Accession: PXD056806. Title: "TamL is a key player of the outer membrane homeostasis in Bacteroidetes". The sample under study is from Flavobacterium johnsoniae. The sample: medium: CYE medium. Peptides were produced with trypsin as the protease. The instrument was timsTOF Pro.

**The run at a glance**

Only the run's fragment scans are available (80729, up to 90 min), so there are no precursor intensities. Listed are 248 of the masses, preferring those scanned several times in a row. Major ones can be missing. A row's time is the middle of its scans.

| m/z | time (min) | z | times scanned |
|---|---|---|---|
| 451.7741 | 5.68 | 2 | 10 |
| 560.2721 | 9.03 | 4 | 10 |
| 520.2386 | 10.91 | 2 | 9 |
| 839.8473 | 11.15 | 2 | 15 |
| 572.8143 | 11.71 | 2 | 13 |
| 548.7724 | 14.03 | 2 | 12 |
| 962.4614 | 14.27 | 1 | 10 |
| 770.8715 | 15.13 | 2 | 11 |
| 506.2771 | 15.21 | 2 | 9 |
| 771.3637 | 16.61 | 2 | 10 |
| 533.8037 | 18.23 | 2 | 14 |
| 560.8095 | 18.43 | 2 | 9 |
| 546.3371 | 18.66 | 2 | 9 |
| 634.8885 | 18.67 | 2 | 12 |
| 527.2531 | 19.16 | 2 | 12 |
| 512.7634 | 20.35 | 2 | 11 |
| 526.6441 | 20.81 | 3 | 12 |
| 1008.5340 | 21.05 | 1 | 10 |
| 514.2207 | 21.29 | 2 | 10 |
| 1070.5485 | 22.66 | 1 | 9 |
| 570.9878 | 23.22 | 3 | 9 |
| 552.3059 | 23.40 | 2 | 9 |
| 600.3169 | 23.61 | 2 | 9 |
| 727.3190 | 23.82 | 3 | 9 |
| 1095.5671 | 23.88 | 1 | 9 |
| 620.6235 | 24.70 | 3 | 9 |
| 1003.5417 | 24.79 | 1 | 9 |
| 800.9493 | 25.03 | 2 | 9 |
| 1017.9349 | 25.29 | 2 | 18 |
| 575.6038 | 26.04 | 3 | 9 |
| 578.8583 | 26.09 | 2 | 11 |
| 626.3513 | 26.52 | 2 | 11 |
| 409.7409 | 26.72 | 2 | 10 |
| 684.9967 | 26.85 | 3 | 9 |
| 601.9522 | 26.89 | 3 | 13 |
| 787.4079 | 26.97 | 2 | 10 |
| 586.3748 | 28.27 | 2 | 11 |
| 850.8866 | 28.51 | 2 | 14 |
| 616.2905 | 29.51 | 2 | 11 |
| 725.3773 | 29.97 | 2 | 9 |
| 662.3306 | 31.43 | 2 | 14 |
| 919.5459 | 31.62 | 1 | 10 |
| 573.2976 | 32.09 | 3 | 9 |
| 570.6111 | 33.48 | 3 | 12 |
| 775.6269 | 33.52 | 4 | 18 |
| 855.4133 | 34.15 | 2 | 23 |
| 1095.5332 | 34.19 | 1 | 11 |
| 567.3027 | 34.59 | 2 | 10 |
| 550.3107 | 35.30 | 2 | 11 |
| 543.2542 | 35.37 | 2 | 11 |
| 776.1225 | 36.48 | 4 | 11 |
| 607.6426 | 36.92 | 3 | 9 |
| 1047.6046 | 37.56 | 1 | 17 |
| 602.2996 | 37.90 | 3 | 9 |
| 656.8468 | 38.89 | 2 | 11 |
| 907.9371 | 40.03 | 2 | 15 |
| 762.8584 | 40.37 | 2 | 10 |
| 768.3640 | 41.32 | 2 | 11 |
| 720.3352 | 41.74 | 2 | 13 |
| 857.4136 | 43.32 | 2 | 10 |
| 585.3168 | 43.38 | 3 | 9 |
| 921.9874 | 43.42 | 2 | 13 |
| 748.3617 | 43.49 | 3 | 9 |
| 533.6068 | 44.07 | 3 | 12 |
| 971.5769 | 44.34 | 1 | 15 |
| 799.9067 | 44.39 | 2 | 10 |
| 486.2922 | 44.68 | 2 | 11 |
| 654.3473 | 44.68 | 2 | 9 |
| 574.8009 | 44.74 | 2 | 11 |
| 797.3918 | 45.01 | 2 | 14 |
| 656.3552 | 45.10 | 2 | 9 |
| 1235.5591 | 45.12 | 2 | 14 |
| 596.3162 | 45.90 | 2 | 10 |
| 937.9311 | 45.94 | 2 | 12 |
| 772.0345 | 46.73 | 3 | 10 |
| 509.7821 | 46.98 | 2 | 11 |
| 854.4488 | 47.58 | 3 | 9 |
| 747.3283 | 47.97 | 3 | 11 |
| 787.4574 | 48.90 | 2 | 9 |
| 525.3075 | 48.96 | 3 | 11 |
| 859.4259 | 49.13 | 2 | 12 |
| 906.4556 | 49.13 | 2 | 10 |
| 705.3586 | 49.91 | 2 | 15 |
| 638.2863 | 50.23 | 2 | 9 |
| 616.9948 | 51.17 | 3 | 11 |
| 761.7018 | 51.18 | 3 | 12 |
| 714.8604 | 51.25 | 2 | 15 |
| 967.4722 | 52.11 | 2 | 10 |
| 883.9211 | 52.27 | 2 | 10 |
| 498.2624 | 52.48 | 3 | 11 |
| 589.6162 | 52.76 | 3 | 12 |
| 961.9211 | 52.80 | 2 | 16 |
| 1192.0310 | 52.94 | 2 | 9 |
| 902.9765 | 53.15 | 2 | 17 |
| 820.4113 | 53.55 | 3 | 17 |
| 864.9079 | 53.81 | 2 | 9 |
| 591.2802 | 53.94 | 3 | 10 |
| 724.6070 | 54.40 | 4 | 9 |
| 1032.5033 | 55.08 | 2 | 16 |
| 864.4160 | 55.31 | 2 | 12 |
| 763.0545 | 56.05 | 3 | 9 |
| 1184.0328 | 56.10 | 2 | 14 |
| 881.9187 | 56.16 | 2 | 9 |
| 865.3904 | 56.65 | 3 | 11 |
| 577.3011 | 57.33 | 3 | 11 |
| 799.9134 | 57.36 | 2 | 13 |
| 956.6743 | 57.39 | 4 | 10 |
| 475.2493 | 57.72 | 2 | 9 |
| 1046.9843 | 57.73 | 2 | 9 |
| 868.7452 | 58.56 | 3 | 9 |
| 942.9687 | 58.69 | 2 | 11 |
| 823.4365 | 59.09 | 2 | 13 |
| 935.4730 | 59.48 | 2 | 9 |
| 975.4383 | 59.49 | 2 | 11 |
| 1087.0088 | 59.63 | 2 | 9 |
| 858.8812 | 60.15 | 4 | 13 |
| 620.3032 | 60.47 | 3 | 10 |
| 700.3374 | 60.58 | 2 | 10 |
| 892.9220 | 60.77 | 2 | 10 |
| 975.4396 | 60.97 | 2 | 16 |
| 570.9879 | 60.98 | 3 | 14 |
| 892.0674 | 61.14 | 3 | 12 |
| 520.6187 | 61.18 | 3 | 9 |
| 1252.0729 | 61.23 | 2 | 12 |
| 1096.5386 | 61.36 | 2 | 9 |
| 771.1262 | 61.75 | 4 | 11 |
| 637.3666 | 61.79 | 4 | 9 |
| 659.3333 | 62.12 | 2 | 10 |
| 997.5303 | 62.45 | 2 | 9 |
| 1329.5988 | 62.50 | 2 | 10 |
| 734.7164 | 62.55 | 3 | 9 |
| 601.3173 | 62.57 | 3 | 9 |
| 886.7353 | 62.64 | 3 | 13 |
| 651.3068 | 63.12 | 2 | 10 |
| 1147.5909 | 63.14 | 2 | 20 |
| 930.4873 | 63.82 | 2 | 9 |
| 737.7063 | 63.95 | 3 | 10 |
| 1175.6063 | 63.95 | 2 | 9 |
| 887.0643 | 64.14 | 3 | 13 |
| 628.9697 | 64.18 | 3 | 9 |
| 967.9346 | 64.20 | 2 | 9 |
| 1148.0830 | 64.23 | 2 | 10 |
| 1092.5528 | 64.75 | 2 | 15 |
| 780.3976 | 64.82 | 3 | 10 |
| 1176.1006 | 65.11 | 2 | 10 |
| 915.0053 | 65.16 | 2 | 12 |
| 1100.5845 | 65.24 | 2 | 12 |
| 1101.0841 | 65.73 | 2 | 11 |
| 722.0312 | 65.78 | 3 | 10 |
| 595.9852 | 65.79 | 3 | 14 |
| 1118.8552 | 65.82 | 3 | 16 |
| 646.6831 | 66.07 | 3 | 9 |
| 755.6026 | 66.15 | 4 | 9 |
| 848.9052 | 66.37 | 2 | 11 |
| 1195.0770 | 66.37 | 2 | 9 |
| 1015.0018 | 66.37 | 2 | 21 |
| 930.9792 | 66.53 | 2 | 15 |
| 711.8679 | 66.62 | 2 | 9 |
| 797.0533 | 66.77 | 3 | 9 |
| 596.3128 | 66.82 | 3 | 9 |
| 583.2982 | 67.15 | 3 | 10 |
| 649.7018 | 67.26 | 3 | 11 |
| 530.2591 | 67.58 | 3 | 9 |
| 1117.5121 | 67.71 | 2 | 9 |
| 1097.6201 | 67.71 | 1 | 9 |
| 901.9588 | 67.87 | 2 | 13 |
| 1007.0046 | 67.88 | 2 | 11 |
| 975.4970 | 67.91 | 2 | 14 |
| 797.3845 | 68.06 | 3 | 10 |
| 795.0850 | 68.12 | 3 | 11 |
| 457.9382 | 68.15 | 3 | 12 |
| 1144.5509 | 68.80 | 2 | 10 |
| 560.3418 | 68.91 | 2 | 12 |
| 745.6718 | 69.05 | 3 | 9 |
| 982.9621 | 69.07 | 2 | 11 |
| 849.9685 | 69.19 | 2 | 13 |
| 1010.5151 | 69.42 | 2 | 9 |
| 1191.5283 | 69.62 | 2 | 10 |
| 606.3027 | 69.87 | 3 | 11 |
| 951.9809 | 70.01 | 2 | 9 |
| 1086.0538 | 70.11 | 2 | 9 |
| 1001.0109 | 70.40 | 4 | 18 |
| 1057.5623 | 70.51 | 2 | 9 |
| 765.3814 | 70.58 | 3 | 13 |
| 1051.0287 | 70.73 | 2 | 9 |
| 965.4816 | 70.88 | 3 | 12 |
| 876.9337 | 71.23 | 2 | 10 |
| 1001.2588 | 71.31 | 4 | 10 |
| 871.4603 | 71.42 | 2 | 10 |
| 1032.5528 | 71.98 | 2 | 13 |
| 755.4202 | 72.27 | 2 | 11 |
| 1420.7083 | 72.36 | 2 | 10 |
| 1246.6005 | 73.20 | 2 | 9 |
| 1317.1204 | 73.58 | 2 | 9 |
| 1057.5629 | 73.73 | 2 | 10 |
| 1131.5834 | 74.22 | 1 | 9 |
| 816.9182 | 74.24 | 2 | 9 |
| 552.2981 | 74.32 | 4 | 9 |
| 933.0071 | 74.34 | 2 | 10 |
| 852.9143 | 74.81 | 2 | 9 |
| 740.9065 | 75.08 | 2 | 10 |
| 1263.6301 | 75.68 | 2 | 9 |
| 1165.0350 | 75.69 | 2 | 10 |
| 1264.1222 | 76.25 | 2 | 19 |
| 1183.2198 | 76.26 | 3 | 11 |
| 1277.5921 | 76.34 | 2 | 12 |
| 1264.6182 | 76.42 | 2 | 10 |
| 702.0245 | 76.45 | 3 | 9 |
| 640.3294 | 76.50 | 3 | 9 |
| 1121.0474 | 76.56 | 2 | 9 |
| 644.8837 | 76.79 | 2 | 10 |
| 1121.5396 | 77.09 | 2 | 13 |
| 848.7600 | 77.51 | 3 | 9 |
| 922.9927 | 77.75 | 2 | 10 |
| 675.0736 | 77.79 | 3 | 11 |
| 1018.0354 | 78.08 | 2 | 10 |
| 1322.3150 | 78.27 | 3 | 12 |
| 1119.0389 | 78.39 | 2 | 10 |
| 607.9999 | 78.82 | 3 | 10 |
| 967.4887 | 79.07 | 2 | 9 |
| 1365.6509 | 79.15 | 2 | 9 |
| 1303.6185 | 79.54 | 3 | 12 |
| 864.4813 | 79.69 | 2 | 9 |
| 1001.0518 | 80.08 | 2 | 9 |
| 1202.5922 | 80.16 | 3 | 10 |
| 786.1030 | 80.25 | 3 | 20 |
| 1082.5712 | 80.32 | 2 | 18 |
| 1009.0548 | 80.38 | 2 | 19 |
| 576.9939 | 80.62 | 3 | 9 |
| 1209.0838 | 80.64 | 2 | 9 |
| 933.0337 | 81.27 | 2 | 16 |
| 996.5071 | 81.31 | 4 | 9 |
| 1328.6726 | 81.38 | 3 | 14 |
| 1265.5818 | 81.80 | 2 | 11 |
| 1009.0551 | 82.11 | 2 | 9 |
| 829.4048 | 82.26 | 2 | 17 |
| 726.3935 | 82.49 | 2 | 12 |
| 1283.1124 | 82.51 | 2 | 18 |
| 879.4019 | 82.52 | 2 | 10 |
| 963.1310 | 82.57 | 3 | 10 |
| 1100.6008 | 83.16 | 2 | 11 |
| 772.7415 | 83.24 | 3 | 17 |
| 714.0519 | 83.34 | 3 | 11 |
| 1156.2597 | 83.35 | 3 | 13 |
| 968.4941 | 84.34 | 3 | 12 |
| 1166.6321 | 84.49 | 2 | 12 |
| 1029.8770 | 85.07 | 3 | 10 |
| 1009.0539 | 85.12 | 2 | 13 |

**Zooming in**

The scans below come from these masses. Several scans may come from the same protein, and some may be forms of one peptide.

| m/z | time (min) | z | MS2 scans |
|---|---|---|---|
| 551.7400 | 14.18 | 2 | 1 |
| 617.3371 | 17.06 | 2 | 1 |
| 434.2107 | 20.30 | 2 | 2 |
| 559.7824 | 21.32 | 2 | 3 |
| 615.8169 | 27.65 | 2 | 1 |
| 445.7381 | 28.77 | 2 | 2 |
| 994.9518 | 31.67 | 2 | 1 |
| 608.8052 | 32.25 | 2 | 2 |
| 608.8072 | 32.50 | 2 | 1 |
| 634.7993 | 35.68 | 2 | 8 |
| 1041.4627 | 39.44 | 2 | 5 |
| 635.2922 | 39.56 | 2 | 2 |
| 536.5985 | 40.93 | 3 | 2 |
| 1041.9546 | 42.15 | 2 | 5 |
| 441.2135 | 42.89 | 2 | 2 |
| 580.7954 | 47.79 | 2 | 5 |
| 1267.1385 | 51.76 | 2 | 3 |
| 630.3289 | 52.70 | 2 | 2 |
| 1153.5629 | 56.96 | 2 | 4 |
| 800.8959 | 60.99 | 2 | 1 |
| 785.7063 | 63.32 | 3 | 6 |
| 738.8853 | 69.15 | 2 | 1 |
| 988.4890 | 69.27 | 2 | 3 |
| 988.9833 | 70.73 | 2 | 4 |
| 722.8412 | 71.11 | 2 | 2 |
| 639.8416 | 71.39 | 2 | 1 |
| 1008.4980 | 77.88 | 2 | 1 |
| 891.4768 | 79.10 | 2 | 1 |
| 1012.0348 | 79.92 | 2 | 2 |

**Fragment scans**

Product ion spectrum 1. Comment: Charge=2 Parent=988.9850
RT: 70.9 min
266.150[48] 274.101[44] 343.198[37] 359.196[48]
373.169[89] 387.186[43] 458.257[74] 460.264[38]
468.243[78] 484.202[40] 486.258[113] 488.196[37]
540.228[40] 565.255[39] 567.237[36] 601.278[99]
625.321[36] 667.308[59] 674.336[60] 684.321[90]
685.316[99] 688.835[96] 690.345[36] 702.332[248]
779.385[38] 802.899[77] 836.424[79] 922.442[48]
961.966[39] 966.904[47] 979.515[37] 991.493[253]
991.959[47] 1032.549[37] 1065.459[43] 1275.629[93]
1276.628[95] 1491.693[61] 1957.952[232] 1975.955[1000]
Fragment assignments: y7+ at 836.424; y11+ at 1275.629; y12++ at 688.835; y13+ at 1491.693; y14++ at 802.899; b4+ at 373.169; b5+ at 486.258; b6+ at 601.278; b7+ at 702.332; b5-H2O+ at 468.243; b7-H2O+ at 684.321; b7-NH3+ at 685.316; a5+ at 458.257; a7+ at 674.336; int. SAD at 274.101; int. SADI at 387.186; y11+ M+1 at 1276.628
Possible sequences:
- VSADIN[Deamidated]TPLNDDNTALFR 90%
Source protein: TonB-dependent siderophore receptor (Fjoh_4221, A5FC34)

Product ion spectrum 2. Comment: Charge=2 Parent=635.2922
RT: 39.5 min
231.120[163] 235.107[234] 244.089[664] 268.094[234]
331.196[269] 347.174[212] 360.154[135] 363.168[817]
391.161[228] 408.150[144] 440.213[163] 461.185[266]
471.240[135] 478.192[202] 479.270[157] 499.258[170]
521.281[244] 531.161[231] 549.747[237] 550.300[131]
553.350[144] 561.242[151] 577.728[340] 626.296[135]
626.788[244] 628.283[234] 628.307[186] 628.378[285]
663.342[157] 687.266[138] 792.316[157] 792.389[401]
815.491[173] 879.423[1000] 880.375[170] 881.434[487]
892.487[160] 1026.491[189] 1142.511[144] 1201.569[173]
Fragment assignments: y3+ at 331.196; y6+ at 663.342; y7+ at 792.389; y8+ at 879.423; y8++ at 440.213; y9+ at 1026.491; b3+ at 244.089; b4+ at 391.161; b5+ at 478.192; b8+ at 792.316; a4+ at 363.168
Possible sequences:
- AGDFSQ[Deamidated]NAFSPK 95%
Source protein: TonB-dependent siderophore receptor (Fjoh_4221, A5FC34)

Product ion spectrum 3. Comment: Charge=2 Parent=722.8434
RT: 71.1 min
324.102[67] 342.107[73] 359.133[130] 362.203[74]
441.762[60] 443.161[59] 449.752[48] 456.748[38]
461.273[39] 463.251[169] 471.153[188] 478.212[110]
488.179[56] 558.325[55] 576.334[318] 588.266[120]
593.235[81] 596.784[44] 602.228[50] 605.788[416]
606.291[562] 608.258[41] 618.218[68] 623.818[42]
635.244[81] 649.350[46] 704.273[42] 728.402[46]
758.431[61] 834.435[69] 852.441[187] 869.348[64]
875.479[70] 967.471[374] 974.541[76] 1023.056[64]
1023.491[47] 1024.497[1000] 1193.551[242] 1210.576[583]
Fragment assignments: y3+ at 362.203; y4+ at 463.251; y5+ at 576.334; y7+ at 852.441; y8+ at 967.471; y9+ at 1024.497; y10+ at 1210.576; y10++ at 605.788; b4+ at 478.212; b5+ at 593.235; b7+ at 869.348; y5-H2O+ at 558.325; y7-H2O+ at 834.435; y10-NH3+ at 1193.551; y10-H2O++ at 596.784; b6-H2O+ at 704.273; int. WGD at 359.133; int. WGDE at 488.179; y10++ M+1 at 606.291
Possible sequences:
- SFWGDEFITNTK 99%
Source protein: TonB-dependent siderophore receptor (Fjoh_4221, A5FC34)

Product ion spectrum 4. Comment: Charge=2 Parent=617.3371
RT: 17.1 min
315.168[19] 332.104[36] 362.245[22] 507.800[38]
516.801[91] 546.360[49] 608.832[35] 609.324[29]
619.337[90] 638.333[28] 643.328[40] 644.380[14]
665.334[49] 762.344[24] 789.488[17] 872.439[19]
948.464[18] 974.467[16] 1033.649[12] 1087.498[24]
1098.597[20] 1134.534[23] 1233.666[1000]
Fragment assignments: y3+ at 362.245; y5+ at 546.360; y7+ at 789.488; b3+ at 332.104; b8+ at 872.439; y9-NH3++ at 507.800; prec-NH3++ at 608.832; prec+ at 1233.666
Possible sequences:
- SDELDKALSKK 90%
Source protein: Candidate esterase Carbohydrate esterase family 4 (Fjoh_3917, A5FCZ8)

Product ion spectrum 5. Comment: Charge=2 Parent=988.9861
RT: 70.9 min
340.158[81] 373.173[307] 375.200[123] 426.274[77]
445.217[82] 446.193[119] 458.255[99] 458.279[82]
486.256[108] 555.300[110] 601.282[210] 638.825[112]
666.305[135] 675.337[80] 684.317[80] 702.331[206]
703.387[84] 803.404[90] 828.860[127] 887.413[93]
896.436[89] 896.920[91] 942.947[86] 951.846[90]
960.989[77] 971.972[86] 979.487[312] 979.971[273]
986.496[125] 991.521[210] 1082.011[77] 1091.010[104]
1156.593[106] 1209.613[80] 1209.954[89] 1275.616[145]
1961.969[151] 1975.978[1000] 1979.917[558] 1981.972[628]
The same precursor as scan 1 and at about the same time. Recurring here: scan 1's b4+, b5+, b6+ and b7+.
Fragment assignments: b4+ at 373.173; b5+ at 486.256; b6+ at 601.282; b7+ at 702.331; y6-H2O+ at 703.387; y16-NH3++ at 887.413; b7-H2O+ at 684.317; prec-H2O++ at 979.971
Possible sequences:
- VSADIN[Deamidated]TPLNDDNTALFR 60%
Source protein: TonB-dependent siderophore receptor (Fjoh_4221, A5FC34), if the peptide is right

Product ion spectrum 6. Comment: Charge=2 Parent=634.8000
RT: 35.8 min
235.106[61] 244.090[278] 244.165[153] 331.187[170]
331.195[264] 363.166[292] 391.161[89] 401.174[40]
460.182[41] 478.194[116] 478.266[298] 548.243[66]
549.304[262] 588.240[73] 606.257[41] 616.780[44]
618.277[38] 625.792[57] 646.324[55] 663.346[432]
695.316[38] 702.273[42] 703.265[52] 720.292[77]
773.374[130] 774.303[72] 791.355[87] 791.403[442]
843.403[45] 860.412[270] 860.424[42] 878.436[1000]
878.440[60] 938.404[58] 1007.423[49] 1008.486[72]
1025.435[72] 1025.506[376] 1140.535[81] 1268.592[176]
Compared with scan 2, the neutral mass is about 0.98 Da lighter. Recurring here: scan 2's b3+, b4+, b5+, y3+ and y6+. Shifted by that mass: that scan's y7+ to 791.403, y8+ to 878.436, y9+ to 1025.506.
Fragment assignments: y2+ at 244.165; y3+ at 331.195; y4+ at 478.266; y5+ at 549.304; y6+ at 663.346; y7+ at 791.403; y8+ at 878.436; y9+ at 1025.506; y10+ at 1140.535; b3+ at 244.090; b4+ at 391.161; b5+ at 478.194; b6+ at 606.257; b7+ at 720.292; b9+ at 938.404; b10+ at 1025.435; y6-NH3+ at 646.324; y8-H2O+ at 860.424; y9-NH3+ at 1008.486; b5-H2O+ at 460.182; b6-H2O+ at 588.240; b7-NH3+ at 703.265; b8-NH3+ at 774.303; b10-H2O+ at 1007.423; a4+ at 363.166; prec-H2O++ at 625.792; prec+ at 1268.592; int. FS at 235.106
Possible sequences:
- AGDFSQNAFSPK 99%
Source protein: TonB-dependent siderophore receptor (Fjoh_4221, A5FC34)

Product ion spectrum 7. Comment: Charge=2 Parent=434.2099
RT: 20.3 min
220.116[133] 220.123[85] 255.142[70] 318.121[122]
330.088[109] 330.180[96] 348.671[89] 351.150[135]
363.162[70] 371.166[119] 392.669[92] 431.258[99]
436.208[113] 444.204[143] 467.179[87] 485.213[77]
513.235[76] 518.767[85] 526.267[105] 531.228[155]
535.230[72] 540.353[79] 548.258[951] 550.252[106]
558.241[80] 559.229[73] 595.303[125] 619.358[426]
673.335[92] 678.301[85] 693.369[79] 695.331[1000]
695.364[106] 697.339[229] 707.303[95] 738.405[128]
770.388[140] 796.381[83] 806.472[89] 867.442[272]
Fragment assignments: y4+ at 548.258; y5+ at 695.331; y6+ at 796.381; y2-NH3+ at 318.121; y4-NH3+ at 531.228; y5-NH3+ at 678.301
Possible sequences:
- ATFNVC[Carbamidomethyl]R 95%
Source protein: Candidate esterase Carbohydrate esterase family 4 (Fjoh_3917, A5FCZ8)

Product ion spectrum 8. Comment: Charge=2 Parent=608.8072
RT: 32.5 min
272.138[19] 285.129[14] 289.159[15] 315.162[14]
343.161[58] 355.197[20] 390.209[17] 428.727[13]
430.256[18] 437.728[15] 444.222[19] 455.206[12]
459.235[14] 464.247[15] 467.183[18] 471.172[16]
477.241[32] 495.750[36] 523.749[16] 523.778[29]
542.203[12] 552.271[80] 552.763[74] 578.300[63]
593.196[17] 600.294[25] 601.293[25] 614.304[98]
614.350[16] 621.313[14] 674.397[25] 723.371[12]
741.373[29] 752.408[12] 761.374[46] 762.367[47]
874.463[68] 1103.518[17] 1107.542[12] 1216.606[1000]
Fragment assignments: y2+ at 289.159; y3+ at 390.209; y4+ at 477.241; y5+ at 614.304; y6+ at 761.374; y7+ at 874.463; y7++ at 437.728; y9++ at 523.749; y10+ at 1103.518; y10++ at 552.271; b4+ at 343.161; y2-NH3+ at 272.138; y4-H2O+ at 459.235; y7-H2O++ at 428.727; prec-NH3++ at 600.294; prec+ at 1216.606
Possible sequences:
- IGGDLFHSTNR 99%
Source protein: TonB-dependent siderophore receptor (Fjoh_4221, A5FC34)

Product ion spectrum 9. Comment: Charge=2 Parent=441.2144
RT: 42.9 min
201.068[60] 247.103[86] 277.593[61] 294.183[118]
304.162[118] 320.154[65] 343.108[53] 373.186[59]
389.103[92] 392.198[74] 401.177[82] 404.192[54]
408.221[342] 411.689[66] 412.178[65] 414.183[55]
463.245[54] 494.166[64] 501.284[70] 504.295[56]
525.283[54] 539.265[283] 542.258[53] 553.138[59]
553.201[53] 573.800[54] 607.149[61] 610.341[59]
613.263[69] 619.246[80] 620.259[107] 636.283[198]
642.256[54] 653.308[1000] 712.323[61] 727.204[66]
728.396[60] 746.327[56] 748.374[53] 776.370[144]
Fragment assignments: y2+ at 294.183; y3+ at 408.221; y4+ at 539.265; y5+ at 653.308; y5-NH3+ at 636.283
Possible sequences:
- DLNMNFK 98%
Source protein: TonB-dependent siderophore receptor (Fjoh_4221, A5FC34)

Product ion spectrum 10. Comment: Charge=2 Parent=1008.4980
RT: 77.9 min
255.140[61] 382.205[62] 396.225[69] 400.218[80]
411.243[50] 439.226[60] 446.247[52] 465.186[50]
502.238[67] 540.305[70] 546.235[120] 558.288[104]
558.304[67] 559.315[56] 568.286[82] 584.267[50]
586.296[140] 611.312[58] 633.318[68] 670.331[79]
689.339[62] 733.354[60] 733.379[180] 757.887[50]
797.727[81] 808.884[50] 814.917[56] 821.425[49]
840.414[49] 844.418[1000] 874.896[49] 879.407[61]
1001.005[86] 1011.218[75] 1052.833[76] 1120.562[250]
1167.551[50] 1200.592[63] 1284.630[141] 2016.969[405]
Fragment assignments: y5+ at 633.318; y7+ at 844.418; y9+ at 1120.562; y12++ at 808.884; b4+ at 400.218; b5+ at 586.296; b4-H2O+ at 382.205; b5-H2O+ at 568.286; b7-NH3+ at 879.407; a5+ at 558.304
Possible sequences:
- GLQTWFYLYPNEEISR 90%
Source protein: TonB-dependent siderophore receptor (Fjoh_4221, A5FC34)

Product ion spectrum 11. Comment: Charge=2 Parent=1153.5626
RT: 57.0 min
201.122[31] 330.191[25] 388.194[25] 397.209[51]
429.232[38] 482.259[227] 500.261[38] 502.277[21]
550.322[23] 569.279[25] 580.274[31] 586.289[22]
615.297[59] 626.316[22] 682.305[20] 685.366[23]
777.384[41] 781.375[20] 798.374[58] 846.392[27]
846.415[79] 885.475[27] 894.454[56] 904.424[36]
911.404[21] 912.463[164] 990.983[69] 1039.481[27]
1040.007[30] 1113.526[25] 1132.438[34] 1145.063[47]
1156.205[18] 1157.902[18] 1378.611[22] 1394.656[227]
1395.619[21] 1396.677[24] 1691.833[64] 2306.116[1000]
Fragment assignments: y3+ at 397.209; y5+ at 626.316; y7+ at 798.374; y13+ at 1394.656; y16+ at 1691.833; y16++ at 846.415; b4+ at 429.232; b6+ at 615.297; b9+ at 912.463; b5-H2O+ at 482.259; b8-H2O+ at 781.375; b9-H2O+ at 894.454; a2+ at 201.122; prec-NH3++ at 1145.063; prec+ at 2306.116
Possible sequences:
- DIVTADPSLPNASVQN[Deamidated]GTQYSK 85%
Source protein: TonB-dependent siderophore receptor (Fjoh_4221, A5FC34)

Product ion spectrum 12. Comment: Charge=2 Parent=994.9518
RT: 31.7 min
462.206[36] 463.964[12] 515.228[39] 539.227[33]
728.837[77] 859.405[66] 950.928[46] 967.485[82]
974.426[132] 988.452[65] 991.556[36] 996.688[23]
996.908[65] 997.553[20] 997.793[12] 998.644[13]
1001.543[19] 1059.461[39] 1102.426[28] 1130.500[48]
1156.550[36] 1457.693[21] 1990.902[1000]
Fragment assignments: y7+ at 859.405; y8+ at 974.426; y12++ at 728.837; b5+ at 462.206; b11+ at 1130.500; y17-NH3++ at 950.928; b6-H2O+ at 515.228; int. YFNN at 539.227
Possible sequences:
- AFGGEAPEKQDSYFNNSK 60%
Source protein: Candidate esterase Carbohydrate esterase family 4 (Fjoh_3917, A5FCZ8), if the peptide is right

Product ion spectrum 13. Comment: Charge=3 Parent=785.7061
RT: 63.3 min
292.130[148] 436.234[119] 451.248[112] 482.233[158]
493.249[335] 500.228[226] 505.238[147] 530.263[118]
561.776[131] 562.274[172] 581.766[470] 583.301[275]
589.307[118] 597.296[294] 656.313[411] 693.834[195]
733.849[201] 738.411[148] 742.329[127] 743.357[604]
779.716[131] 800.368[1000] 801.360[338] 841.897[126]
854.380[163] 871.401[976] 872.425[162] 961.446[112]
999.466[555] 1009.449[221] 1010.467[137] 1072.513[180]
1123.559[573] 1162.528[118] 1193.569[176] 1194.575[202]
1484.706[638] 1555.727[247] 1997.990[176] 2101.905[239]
Fragment assignments: y3+ at 436.234; y4+ at 493.249; y5+ at 656.313; y6+ at 743.357; y7+ at 800.368; y8+ at 871.401; y9+ at 999.466; y9++ at 500.228; y10+ at 1162.528; y10++ at 581.766; b9+ at 1009.449; b9++ at 505.238; b10++ at 561.776; b11+ at 1193.569; b11++ at 597.296; b13+ at 1484.706; b14+ at 1555.727; y8-NH3+ at 854.380; b13-H2O++ at 733.849; b16-NH3++ at 841.897; prec-H2O+++ at 779.716; int. YQ at 292.130; b10++ M+1 at 562.274; b11+ M+1 at 1194.575
Possible sequences:
- KPYETFGGEIAYQAGSYGFNR 99%
Source protein: TonB-dependent siderophore receptor (Fjoh_4221, A5FC34)

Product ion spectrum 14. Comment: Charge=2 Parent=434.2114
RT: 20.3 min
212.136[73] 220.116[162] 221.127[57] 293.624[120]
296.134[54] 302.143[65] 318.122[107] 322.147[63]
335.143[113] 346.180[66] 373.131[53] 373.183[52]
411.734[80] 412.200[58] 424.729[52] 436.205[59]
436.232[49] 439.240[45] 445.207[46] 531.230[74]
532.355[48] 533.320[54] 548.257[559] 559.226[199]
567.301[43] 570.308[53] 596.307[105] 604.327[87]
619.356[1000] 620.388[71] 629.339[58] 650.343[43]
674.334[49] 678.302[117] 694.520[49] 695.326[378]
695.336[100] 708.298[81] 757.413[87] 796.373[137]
Same precursor as scan 7 and at about the same time. The peaks in common include that scan's y4+, y5+ and y6+.
Fragment assignments: y4+ at 548.257; y5+ at 695.326; y6+ at 796.373; y2-NH3+ at 318.122; y4-NH3+ at 531.230; y5-NH3+ at 678.302
Possible sequences:
- ATFNVC[Carbamidomethyl]R 98%
Source protein: Candidate esterase Carbohydrate esterase family 4 (Fjoh_3917, A5FCZ8)

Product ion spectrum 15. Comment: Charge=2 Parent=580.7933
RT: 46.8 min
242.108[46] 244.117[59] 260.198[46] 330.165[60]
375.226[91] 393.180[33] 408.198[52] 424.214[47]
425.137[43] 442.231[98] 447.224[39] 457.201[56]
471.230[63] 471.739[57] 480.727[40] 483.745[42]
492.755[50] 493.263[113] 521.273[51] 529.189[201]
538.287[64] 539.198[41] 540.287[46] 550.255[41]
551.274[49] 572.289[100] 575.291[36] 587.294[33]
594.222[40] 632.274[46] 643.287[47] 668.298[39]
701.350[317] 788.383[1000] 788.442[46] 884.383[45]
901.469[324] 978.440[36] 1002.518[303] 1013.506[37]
Fragment assignments: y2+ at 260.198; y3+ at 375.226; y4+ at 538.287; y5+ at 701.350; y6+ at 788.383; y7+ at 901.469; y8+ at 1002.518; y8-H2O++ at 492.755; b5-H2O+ at 442.231; prec-NH3++ at 572.289
Possible sequences:
- SATLSYYDIK 99%
Source protein: TonB-dependent siderophore receptor (Fjoh_4221, A5FC34)

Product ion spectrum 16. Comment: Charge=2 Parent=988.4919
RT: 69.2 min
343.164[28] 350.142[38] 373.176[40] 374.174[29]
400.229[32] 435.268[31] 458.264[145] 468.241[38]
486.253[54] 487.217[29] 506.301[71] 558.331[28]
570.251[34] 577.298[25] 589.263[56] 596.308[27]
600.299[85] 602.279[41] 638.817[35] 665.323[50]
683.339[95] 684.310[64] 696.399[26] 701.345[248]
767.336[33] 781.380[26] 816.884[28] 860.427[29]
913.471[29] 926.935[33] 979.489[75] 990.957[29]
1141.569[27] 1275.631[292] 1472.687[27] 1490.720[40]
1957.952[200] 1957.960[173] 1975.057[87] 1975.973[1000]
Compared with scan 1, this peptide measures about 0.99 Da lighter. Recurring here: scan 1's b4+, b5+ and y11+. Shifted by that mass: scan 1's b6+ to 600.299, b7+ to 701.345, y13+ to 1490.720.
Fragment assignments: y3+ at 435.268; y4+ at 506.301; y11+ at 1275.631; y13+ at 1490.720; b4+ at 373.176; b5+ at 486.253; b6+ at 600.299; b7+ at 701.345; y13-H2O+ at 1472.687; b5-H2O+ at 468.241; b7-H2O+ at 683.339; b7-NH3+ at 684.310; b8-NH3+ at 781.380; prec-H2O++ at 979.489; prec+ at 1975.973
Possible sequences:
- VSADINTPLNDDNTALFR 90%
Source protein: TonB-dependent siderophore receptor (Fjoh_4221, A5FC34)

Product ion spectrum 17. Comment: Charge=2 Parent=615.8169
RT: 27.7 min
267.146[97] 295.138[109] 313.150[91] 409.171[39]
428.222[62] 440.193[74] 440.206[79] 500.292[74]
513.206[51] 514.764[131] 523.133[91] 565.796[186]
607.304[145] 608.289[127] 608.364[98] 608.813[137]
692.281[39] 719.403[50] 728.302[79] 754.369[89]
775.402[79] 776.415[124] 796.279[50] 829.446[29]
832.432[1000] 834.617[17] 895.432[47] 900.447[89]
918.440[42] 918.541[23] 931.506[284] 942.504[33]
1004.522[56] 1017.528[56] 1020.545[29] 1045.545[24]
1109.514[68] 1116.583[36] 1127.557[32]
Fragment assignments: y7+ at 775.402; y8+ at 832.432; y9+ at 931.506; y10+ at 1045.545; y11+ at 1116.583; y10-NH3++ at 514.764; prec-NH3++ at 607.304
Possible sequences:
- NANVGGALQMQK 90%
Source protein: TonB-dependent siderophore receptor (Fjoh_4221, A5FC34)

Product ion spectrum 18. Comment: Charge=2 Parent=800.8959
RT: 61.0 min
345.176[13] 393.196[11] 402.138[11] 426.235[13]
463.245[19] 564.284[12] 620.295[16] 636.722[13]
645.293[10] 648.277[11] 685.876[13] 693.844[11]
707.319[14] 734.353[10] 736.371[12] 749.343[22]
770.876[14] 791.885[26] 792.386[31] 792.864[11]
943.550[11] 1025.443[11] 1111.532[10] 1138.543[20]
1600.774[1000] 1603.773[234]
Relative to scan 3, the neutral mass is about 156.11 Da heavier. Recurring here: scan 3's y4+. Moved by the same mass: scan 3's b5+ to 749.343 (b6+ here), b7+ to 1025.443 (b8+ here).
Fragment assignments: y4+ at 463.245; b6+ at 749.343; b8+ at 1025.443; b9+ at 1138.543; b10++ at 620.295; y3-NH3+ at 345.176; prec-H2O++ at 791.885; prec-NH3++ at 792.386; prec+ at 1600.774
Possible sequences:
- RSFWGDEFITNTK 90%
Source protein: TonB-dependent siderophore receptor (Fjoh_4221, A5FC34)

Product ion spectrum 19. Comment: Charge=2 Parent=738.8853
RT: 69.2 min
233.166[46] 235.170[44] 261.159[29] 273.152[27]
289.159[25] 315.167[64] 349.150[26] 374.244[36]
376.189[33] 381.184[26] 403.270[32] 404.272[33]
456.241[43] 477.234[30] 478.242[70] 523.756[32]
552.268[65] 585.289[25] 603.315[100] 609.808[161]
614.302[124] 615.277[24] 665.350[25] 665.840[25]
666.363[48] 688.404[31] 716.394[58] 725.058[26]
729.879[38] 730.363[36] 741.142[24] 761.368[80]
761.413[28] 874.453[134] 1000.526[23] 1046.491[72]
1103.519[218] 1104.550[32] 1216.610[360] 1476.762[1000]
Compared with scan 8, the neutral mass is about 260.16 Da heavier. Recurring here: that scan's y2+, y4+, y5+, y6+, y7+, y9++, y10+ and y10++. Shifted by that mass: scan 8's b4+ to 603.315 (b6+ here).
Fragment assignments: y2+ at 289.159; y4+ at 477.234; y5+ at 614.302; y6+ at 761.368; y6++ at 381.184; y7+ at 874.453; y9+ at 1046.491; y9++ at 523.756; y10+ at 1103.519; y10++ at 552.268; y11+ at 1216.610; y12++ at 665.350; b2+ at 261.159; b3+ at 374.244; b6+ at 603.315; b7+ at 716.394; b9+ at 1000.526; a2+ at 233.166; a7+ at 688.404; prec-H2O++ at 729.879; prec-NH3++ at 730.363; prec+ at 1476.762; int. DLF at 376.189
Possible sequences:
- FLIGGDLFHSTNR 99%
Source protein: TonB-dependent siderophore receptor (Fjoh_4221, A5FC34)

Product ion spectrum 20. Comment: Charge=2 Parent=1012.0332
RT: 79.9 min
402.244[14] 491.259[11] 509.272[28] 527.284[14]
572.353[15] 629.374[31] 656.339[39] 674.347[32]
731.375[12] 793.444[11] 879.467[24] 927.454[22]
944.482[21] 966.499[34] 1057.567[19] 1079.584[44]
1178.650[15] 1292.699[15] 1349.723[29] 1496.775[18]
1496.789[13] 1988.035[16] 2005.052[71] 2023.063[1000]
Fragment assignments: y3+ at 402.244; y5+ at 572.353; y6+ at 629.374; y8+ at 879.467; y9+ at 966.499; y10+ at 1079.584; y11+ at 1178.650; y12+ at 1292.699; y13+ at 1349.723; y14+ at 1496.789; b6+ at 527.284; b7+ at 674.347; b8+ at 731.375; b10+ at 944.482; b11+ at 1057.567; b6-H2O+ at 509.272; b7-H2O+ at 656.339; b10-NH3+ at 927.454; prec+ at 2023.063
Possible sequences:
- GPSATLFGNVLSSYGGLINR 99%
Source protein: TonB-dependent siderophore receptor (Fjoh_4221, A5FC34)

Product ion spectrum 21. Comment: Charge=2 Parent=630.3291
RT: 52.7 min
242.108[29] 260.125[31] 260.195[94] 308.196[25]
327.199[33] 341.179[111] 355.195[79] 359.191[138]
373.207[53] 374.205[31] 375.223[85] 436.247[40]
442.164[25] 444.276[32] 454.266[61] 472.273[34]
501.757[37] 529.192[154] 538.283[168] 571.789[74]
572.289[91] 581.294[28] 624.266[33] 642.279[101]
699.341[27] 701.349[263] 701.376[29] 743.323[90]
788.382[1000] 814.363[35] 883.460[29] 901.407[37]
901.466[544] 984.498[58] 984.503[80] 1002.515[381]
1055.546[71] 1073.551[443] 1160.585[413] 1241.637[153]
Against scan 15, this peptide measures about 99.07 Da heavier. The peaks in common include scan 15's y2+, y3+, y4+, y5+, y6+, y7+ and y8+.
Fragment assignments: y2+ at 260.195; y3+ at 375.223; y4+ at 538.283; y5+ at 701.349; y6+ at 788.382; y7+ at 901.466; y8+ at 1002.515; y8++ at 501.757; y9+ at 1073.551; y10+ at 1160.585; b4+ at 359.191; b5+ at 472.273; y7-H2O+ at 883.460; y8-H2O+ at 984.503; y9-H2O+ at 1055.546; y10-H2O++ at 571.789; y10-NH3++ at 572.289; b4-H2O+ at 341.179; b5-H2O+ at 454.266; int. SAT at 260.125; int. SATL at 373.207; int. SYYD at 529.192
Possible sequences:
- VSATLSYYDIK 99%
Source protein: TonB-dependent siderophore receptor (Fjoh_4221, A5FC34)

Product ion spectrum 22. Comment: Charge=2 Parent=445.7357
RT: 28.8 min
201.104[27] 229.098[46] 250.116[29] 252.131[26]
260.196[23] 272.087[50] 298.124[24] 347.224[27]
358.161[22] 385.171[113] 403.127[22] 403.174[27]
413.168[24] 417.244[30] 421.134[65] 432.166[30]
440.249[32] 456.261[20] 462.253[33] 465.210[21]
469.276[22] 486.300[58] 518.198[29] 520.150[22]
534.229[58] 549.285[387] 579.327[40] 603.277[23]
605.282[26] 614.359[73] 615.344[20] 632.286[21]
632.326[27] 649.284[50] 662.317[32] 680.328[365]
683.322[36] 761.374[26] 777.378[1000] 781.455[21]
Fragment assignments: y2+ at 260.196; y3+ at 347.224; y4+ at 462.253; y5+ at 549.285; y6+ at 680.328; y7+ at 777.378; y6-H2O+ at 662.317; int. PM-CO at 201.104; int. PM at 229.098; int. MSDS at 421.134
Possible sequences:
- IPMSDSLK 99%
Source protein: Lipocalin-like domain-containing protein (SAMN05444388_110153, A0A1M5SW54)

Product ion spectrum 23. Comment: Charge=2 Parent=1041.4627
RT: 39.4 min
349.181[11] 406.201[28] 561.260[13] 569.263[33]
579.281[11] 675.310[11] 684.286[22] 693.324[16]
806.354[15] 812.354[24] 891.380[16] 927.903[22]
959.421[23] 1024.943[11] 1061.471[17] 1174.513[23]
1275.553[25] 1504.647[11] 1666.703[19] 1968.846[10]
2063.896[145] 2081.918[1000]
Fragment assignments: y3+ at 349.181; y4+ at 406.201; y5+ at 569.263; y6+ at 684.286; y7+ at 812.354; y8+ at 959.421; y10+ at 1174.513; y11+ at 1275.553; y14+ at 1666.703; y16++ at 927.903; y17+ at 1968.846; b5+ at 579.281; b6+ at 693.324; b5-H2O+ at 561.260; b6-H2O+ at 675.310; b8-NH3+ at 891.380; prec+ at 2081.918
Possible sequences:
- LNTSYNNTNTFQDYGSSR 99%
Source protein: TonB-dependent siderophore receptor (Fjoh_4221, A5FC34)

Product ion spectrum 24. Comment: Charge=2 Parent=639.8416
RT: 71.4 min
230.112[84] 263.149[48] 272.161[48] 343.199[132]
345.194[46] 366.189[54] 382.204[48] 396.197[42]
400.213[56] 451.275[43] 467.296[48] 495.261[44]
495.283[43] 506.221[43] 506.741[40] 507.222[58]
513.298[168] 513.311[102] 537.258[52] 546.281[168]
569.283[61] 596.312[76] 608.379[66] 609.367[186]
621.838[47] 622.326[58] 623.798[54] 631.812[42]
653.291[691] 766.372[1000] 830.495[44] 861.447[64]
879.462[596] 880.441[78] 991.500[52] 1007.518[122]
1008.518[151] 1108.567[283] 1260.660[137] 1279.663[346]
Fragment assignments: y4+ at 506.221; y5+ at 653.291; y6+ at 766.372; y7+ at 879.462; y8+ at 1007.518; y9+ at 1108.567; b3+ at 272.161; b5+ at 513.298; y7-H2O+ at 861.447; y8-H2O++ at 495.261; b4-H2O+ at 382.204; b6-H2O+ at 608.379; b6-NH3+ at 609.367; int. ITQ at 343.199; y8+ M+1 at 1008.518
Possible sequences:
- GITQLIFDESR 99%
Source protein: Aspartate--tRNA ligase (aspS, A5FKJ2)

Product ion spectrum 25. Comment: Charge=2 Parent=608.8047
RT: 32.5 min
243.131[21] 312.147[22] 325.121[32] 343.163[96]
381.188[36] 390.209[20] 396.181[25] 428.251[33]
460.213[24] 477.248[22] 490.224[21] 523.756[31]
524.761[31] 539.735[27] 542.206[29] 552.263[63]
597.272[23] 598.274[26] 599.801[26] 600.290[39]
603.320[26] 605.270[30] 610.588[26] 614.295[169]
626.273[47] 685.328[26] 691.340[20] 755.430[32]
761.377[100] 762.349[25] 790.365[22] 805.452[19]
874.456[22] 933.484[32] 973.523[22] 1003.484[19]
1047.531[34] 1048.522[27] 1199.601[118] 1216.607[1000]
Same precursor as scan 8 and at about the same time. Shared peaks include scan 8's b4+, y3+, y4+, y5+, y6+, y7+, y9++ and y10++.
Fragment assignments: y3+ at 390.209; y4+ at 477.248; y5+ at 614.295; y6+ at 761.377; y6++ at 381.188; y7+ at 874.456; y9++ at 523.756; y10++ at 552.263; b4+ at 343.163; b6+ at 603.320; y4-NH3+ at 460.213; y5-NH3+ at 597.272; prec-H2O++ at 599.801; prec-NH3++ at 600.290; prec+ at 1216.607
Possible sequences:
- IGGDLFHSTNR 99%
Source protein: TonB-dependent siderophore receptor (Fjoh_4221, A5FC34)

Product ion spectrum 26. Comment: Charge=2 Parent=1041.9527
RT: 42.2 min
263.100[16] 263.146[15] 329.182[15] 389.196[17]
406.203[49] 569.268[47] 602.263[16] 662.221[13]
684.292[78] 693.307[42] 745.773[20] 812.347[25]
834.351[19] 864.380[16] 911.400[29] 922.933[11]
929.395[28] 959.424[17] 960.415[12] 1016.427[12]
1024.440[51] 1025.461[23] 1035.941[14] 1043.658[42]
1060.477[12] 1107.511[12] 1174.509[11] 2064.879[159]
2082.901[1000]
Against scan 23, this peptide measures about 0.98 Da heavier. Shared peaks include that scan's y4+, y5+, y6+, y7+, y8+ and y10+.
Fragment assignments: y4+ at 406.203; y5+ at 569.268; y6+ at 684.292; y7+ at 812.347; y8+ at 959.424; y9+ at 1060.477; y10+ at 1174.509; y14++ at 834.351; b3+ at 329.182; b6+ at 693.307; prec+ at 2082.901
Possible sequences:
- LNTSYNN[Deamidated]TNTFQDYGSSR 55%
- LNTSYN[Deamidated]NTNTFQDYGSSR 40%
Source protein: TonB-dependent siderophore receptor (Fjoh_4221, A5FC34)

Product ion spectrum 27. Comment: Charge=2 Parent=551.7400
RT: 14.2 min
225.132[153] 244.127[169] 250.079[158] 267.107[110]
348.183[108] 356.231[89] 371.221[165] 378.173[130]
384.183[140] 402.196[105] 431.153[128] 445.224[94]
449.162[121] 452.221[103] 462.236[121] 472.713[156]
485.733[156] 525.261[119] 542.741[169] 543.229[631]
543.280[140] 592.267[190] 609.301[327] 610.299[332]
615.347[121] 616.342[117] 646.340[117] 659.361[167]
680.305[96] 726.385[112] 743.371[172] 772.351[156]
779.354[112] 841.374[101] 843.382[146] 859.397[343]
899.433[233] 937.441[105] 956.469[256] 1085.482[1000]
Fragment assignments: y3+ at 348.183; y4+ at 462.236; y5+ at 609.301; y6+ at 772.351; y7+ at 859.397; y5-NH3+ at 592.267; y6-NH3++ at 378.173; y7-H2O+ at 841.374; prec-H2O++ at 542.741; prec-NH3++ at 543.229
Possible sequences:
- QDSYFNNSK 99%
Source protein: Candidate esterase Carbohydrate esterase family 4 (Fjoh_3917, A5FCZ8)

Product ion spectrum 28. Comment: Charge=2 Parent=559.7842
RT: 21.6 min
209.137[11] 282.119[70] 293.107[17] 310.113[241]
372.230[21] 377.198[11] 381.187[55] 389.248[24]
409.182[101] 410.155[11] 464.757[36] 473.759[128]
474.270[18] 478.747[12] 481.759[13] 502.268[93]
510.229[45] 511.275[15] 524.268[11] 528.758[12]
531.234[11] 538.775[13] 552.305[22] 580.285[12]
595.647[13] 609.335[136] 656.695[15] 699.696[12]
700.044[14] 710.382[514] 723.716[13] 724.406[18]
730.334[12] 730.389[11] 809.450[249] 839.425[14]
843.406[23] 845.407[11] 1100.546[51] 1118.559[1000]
Fragment assignments: y3+ at 389.248; y5+ at 609.335; y6+ at 710.382; y7+ at 809.450; y8++ at 473.759; y9++ at 502.268; b3+ at 310.113; b4+ at 409.182; b5+ at 510.229; b8+ at 843.406; y8-H2O++ at 464.757; a3+ at 282.119; a4+ at 381.187; prec+ at 1118.559
Possible sequences:
- DGHVTGYLTR 99%
Source protein: Lipocalin-like domain-containing protein (SAMN05444388_110153, A0A1M5SW54)

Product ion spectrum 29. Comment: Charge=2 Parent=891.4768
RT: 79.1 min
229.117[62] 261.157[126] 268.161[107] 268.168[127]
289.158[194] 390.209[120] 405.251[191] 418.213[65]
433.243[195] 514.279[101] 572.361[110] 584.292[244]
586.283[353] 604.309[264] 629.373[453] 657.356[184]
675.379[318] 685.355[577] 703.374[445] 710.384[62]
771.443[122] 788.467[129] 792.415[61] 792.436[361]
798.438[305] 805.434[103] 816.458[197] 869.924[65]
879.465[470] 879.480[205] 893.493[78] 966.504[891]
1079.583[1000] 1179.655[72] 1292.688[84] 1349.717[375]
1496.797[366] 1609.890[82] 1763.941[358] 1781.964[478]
Relative to scan 20, this peptide measures about 241.11 Da lighter. The peaks in common include scan 20's y5+, y6+, y8+, y9+, y10+, y12+, y13+ and y14+. Shifted by that mass: that scan's b7+ to 433.243 (b4+ here), b10+ to 703.374 (b7+ here), b11+ to 816.458 (b8+ here).
Fragment assignments: y2+ at 289.158; y5+ at 572.361; y6+ at 629.373; y7+ at 792.436; y8+ at 879.465; y9+ at 966.504; y10+ at 1079.583; y12+ at 1292.688; y13+ at 1349.717; y14+ at 1496.797; y15+ at 1609.890; y15++ at 805.434; b4+ at 433.243; b6+ at 604.309; b7+ at 703.374; b8+ at 816.458; b3-H2O+ at 268.168; b7-H2O+ at 685.355; b8-H2O+ at 798.438; a4+ at 405.251; a7+ at 675.379; a8+ at 788.467; prec+ at 1781.964
Possible sequences:
- ATLFGNVLSSYGGLINR 99%
Source protein: TonB-dependent siderophore receptor (Fjoh_4221, A5FC34)

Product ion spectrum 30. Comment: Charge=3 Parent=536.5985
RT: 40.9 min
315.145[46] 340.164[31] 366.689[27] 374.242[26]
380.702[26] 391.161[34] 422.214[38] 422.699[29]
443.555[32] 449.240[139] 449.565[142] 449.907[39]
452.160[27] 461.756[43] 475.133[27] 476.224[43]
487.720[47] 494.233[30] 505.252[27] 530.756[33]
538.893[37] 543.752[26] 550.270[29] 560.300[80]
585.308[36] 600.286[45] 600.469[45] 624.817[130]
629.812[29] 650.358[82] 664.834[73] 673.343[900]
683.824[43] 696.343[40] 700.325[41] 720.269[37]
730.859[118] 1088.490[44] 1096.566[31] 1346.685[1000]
Fragment assignments: y4+ at 374.242; y6+ at 650.358; y10++ at 560.300; y11++ at 624.817; y12++ at 673.343; y13++ at 730.859; y7-H2O++ at 380.702; y12-NH3++ at 664.834; b9-NH3+ at 1088.490; int. FEGG at 391.161; int. PERANQ at 696.343
Possible sequences:
- FDPERANQFEGGIK 90%
Source protein: TonB-dependent siderophore receptor (Fjoh_4221, A5FC34)

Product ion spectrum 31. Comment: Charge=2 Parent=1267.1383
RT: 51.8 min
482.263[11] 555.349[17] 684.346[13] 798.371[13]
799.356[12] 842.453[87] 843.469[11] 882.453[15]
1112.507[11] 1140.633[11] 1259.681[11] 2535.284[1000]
Fragment assignments: y7+ at 798.371; y10+ at 1112.507; b5+ at 555.349; b8+ at 842.453
Possible sequences:
- VKDIVTADPSLPNASVQN[Deamidated]GTQYSK 45%
- VKDIVTADPSLPNASVQNGTQ[Deamidated]YSK 5%
Source protein: TonB-dependent siderophore receptor (Fjoh_4221, A5FC34), if the peptide is right

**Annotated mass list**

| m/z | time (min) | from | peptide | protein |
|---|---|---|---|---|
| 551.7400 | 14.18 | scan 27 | QDSYFNNSK | Candidate esterase Carbohydrate esterase family 4 (A5FCZ8) |
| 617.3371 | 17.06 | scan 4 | SDELDKALSKK | Candidate esterase Carbohydrate esterase family 4 (A5FCZ8) |
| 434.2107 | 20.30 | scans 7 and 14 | ATFNVC[Carbamidomethyl]R | Candidate esterase Carbohydrate esterase family 4 (A5FCZ8) |
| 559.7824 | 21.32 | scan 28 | DGHVTGYLTR | Lipocalin-like domain-containing protein (A0A1M5SW54) |
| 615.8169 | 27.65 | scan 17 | NANVGGALQMQK | TonB-dependent siderophore receptor (A5FC34) |
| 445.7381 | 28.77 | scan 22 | IPMSDSLK | Lipocalin-like domain-containing protein (A0A1M5SW54) |
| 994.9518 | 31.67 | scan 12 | AFGGEAPEKQDSYFNNSK (uncertain) | Candidate esterase Carbohydrate esterase family 4 (A5FCZ8), if the peptide is right |
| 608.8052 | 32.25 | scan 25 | IGGDLFHSTNR | TonB-dependent siderophore receptor (A5FC34) |
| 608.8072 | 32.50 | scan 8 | IGGDLFHSTNR | TonB-dependent siderophore receptor (A5FC34) |
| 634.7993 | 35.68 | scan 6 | AGDFSQNAFSPK | TonB-dependent siderophore receptor (A5FC34) |
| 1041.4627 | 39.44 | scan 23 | LNTSYNNTNTFQDYGSSR | TonB-dependent siderophore receptor (A5FC34) |
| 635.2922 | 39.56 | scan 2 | AGDFSQ[Deamidated]NAFSPK | TonB-dependent siderophore receptor (A5FC34) |
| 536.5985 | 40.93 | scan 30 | FDPERANQFEGGIK | TonB-dependent siderophore receptor (A5FC34) |
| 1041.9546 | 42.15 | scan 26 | LNTSYNN[Deamidated]TNTFQDYGSSR (site uncertain) | TonB-dependent siderophore receptor (A5FC34) |
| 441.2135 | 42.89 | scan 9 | DLNMNFK | TonB-dependent siderophore receptor (A5FC34) |
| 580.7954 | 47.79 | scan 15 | SATLSYYDIK | TonB-dependent siderophore receptor (A5FC34) |
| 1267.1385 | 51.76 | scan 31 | VKDIVTADPSLPNASVQN[Deamidated]GTQYSK (only a guess) | TonB-dependent siderophore receptor (A5FC34), if the peptide is right |
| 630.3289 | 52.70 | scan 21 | VSATLSYYDIK | TonB-dependent siderophore receptor (A5FC34) |
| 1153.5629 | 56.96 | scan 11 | DIVTADPSLPNASVQN[Deamidated]GTQYSK | TonB-dependent siderophore receptor (A5FC34) |
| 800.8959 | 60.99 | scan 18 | RSFWGDEFITNTK | TonB-dependent siderophore receptor (A5FC34) |
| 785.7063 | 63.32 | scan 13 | KPYETFGGEIAYQAGSYGFNR | TonB-dependent siderophore receptor (A5FC34) |
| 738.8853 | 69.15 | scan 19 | FLIGGDLFHSTNR | TonB-dependent siderophore receptor (A5FC34) |
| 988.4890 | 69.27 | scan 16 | VSADINTPLNDDNTALFR | TonB-dependent siderophore receptor (A5FC34) |
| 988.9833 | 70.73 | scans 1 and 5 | VSADIN[Deamidated]TPLNDDNTALFR | TonB-dependent siderophore receptor (A5FC34) |
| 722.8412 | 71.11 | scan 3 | SFWGDEFITNTK | TonB-dependent siderophore receptor (A5FC34) |
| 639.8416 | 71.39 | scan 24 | GITQLIFDESR | aspS |
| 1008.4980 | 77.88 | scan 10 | GLQTWFYLYPNEEISR | TonB-dependent siderophore receptor (A5FC34) |
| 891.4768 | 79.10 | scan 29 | ATLFGNVLSSYGGLINR | TonB-dependent siderophore receptor (A5FC34) |
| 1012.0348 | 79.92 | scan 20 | GPSATLFGNVLSSYGGLINR | TonB-dependent siderophore receptor (A5FC34) |

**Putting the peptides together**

- Scans 1, 2, 3, 6, 8, 9, 10, 11, 13, 15, 16, 17, 18, 19, 20, 21, 23, 25, 26, 29 and 30: 17 peptides of TonB-dependent siderophore receptor (Fjoh_4221, A5FC34). These scans cover residues 223-242, 246-302, 355-374, 405-420, 452-464, 553-564, 593-618, 626-636 and 639-660 of its 795 residues. Scans 5 and 31 may belong here too.
- Scans 4, 7, 14 and 27: 3 peptides of Candidate esterase Carbohydrate esterase family 4 (Fjoh_3917, A5FCZ8). These scans cover residues 62-68, 142-152 and 169-177 of its 259 residues. Scan 12 may belong here too.
- Scans 22 and 28: 2 peptides of Lipocalin-like domain-containing protein (SAMN05444388_110153, A0A1M5SW54). These scans cover residues 61-68 and 82-91 of its 143 residues.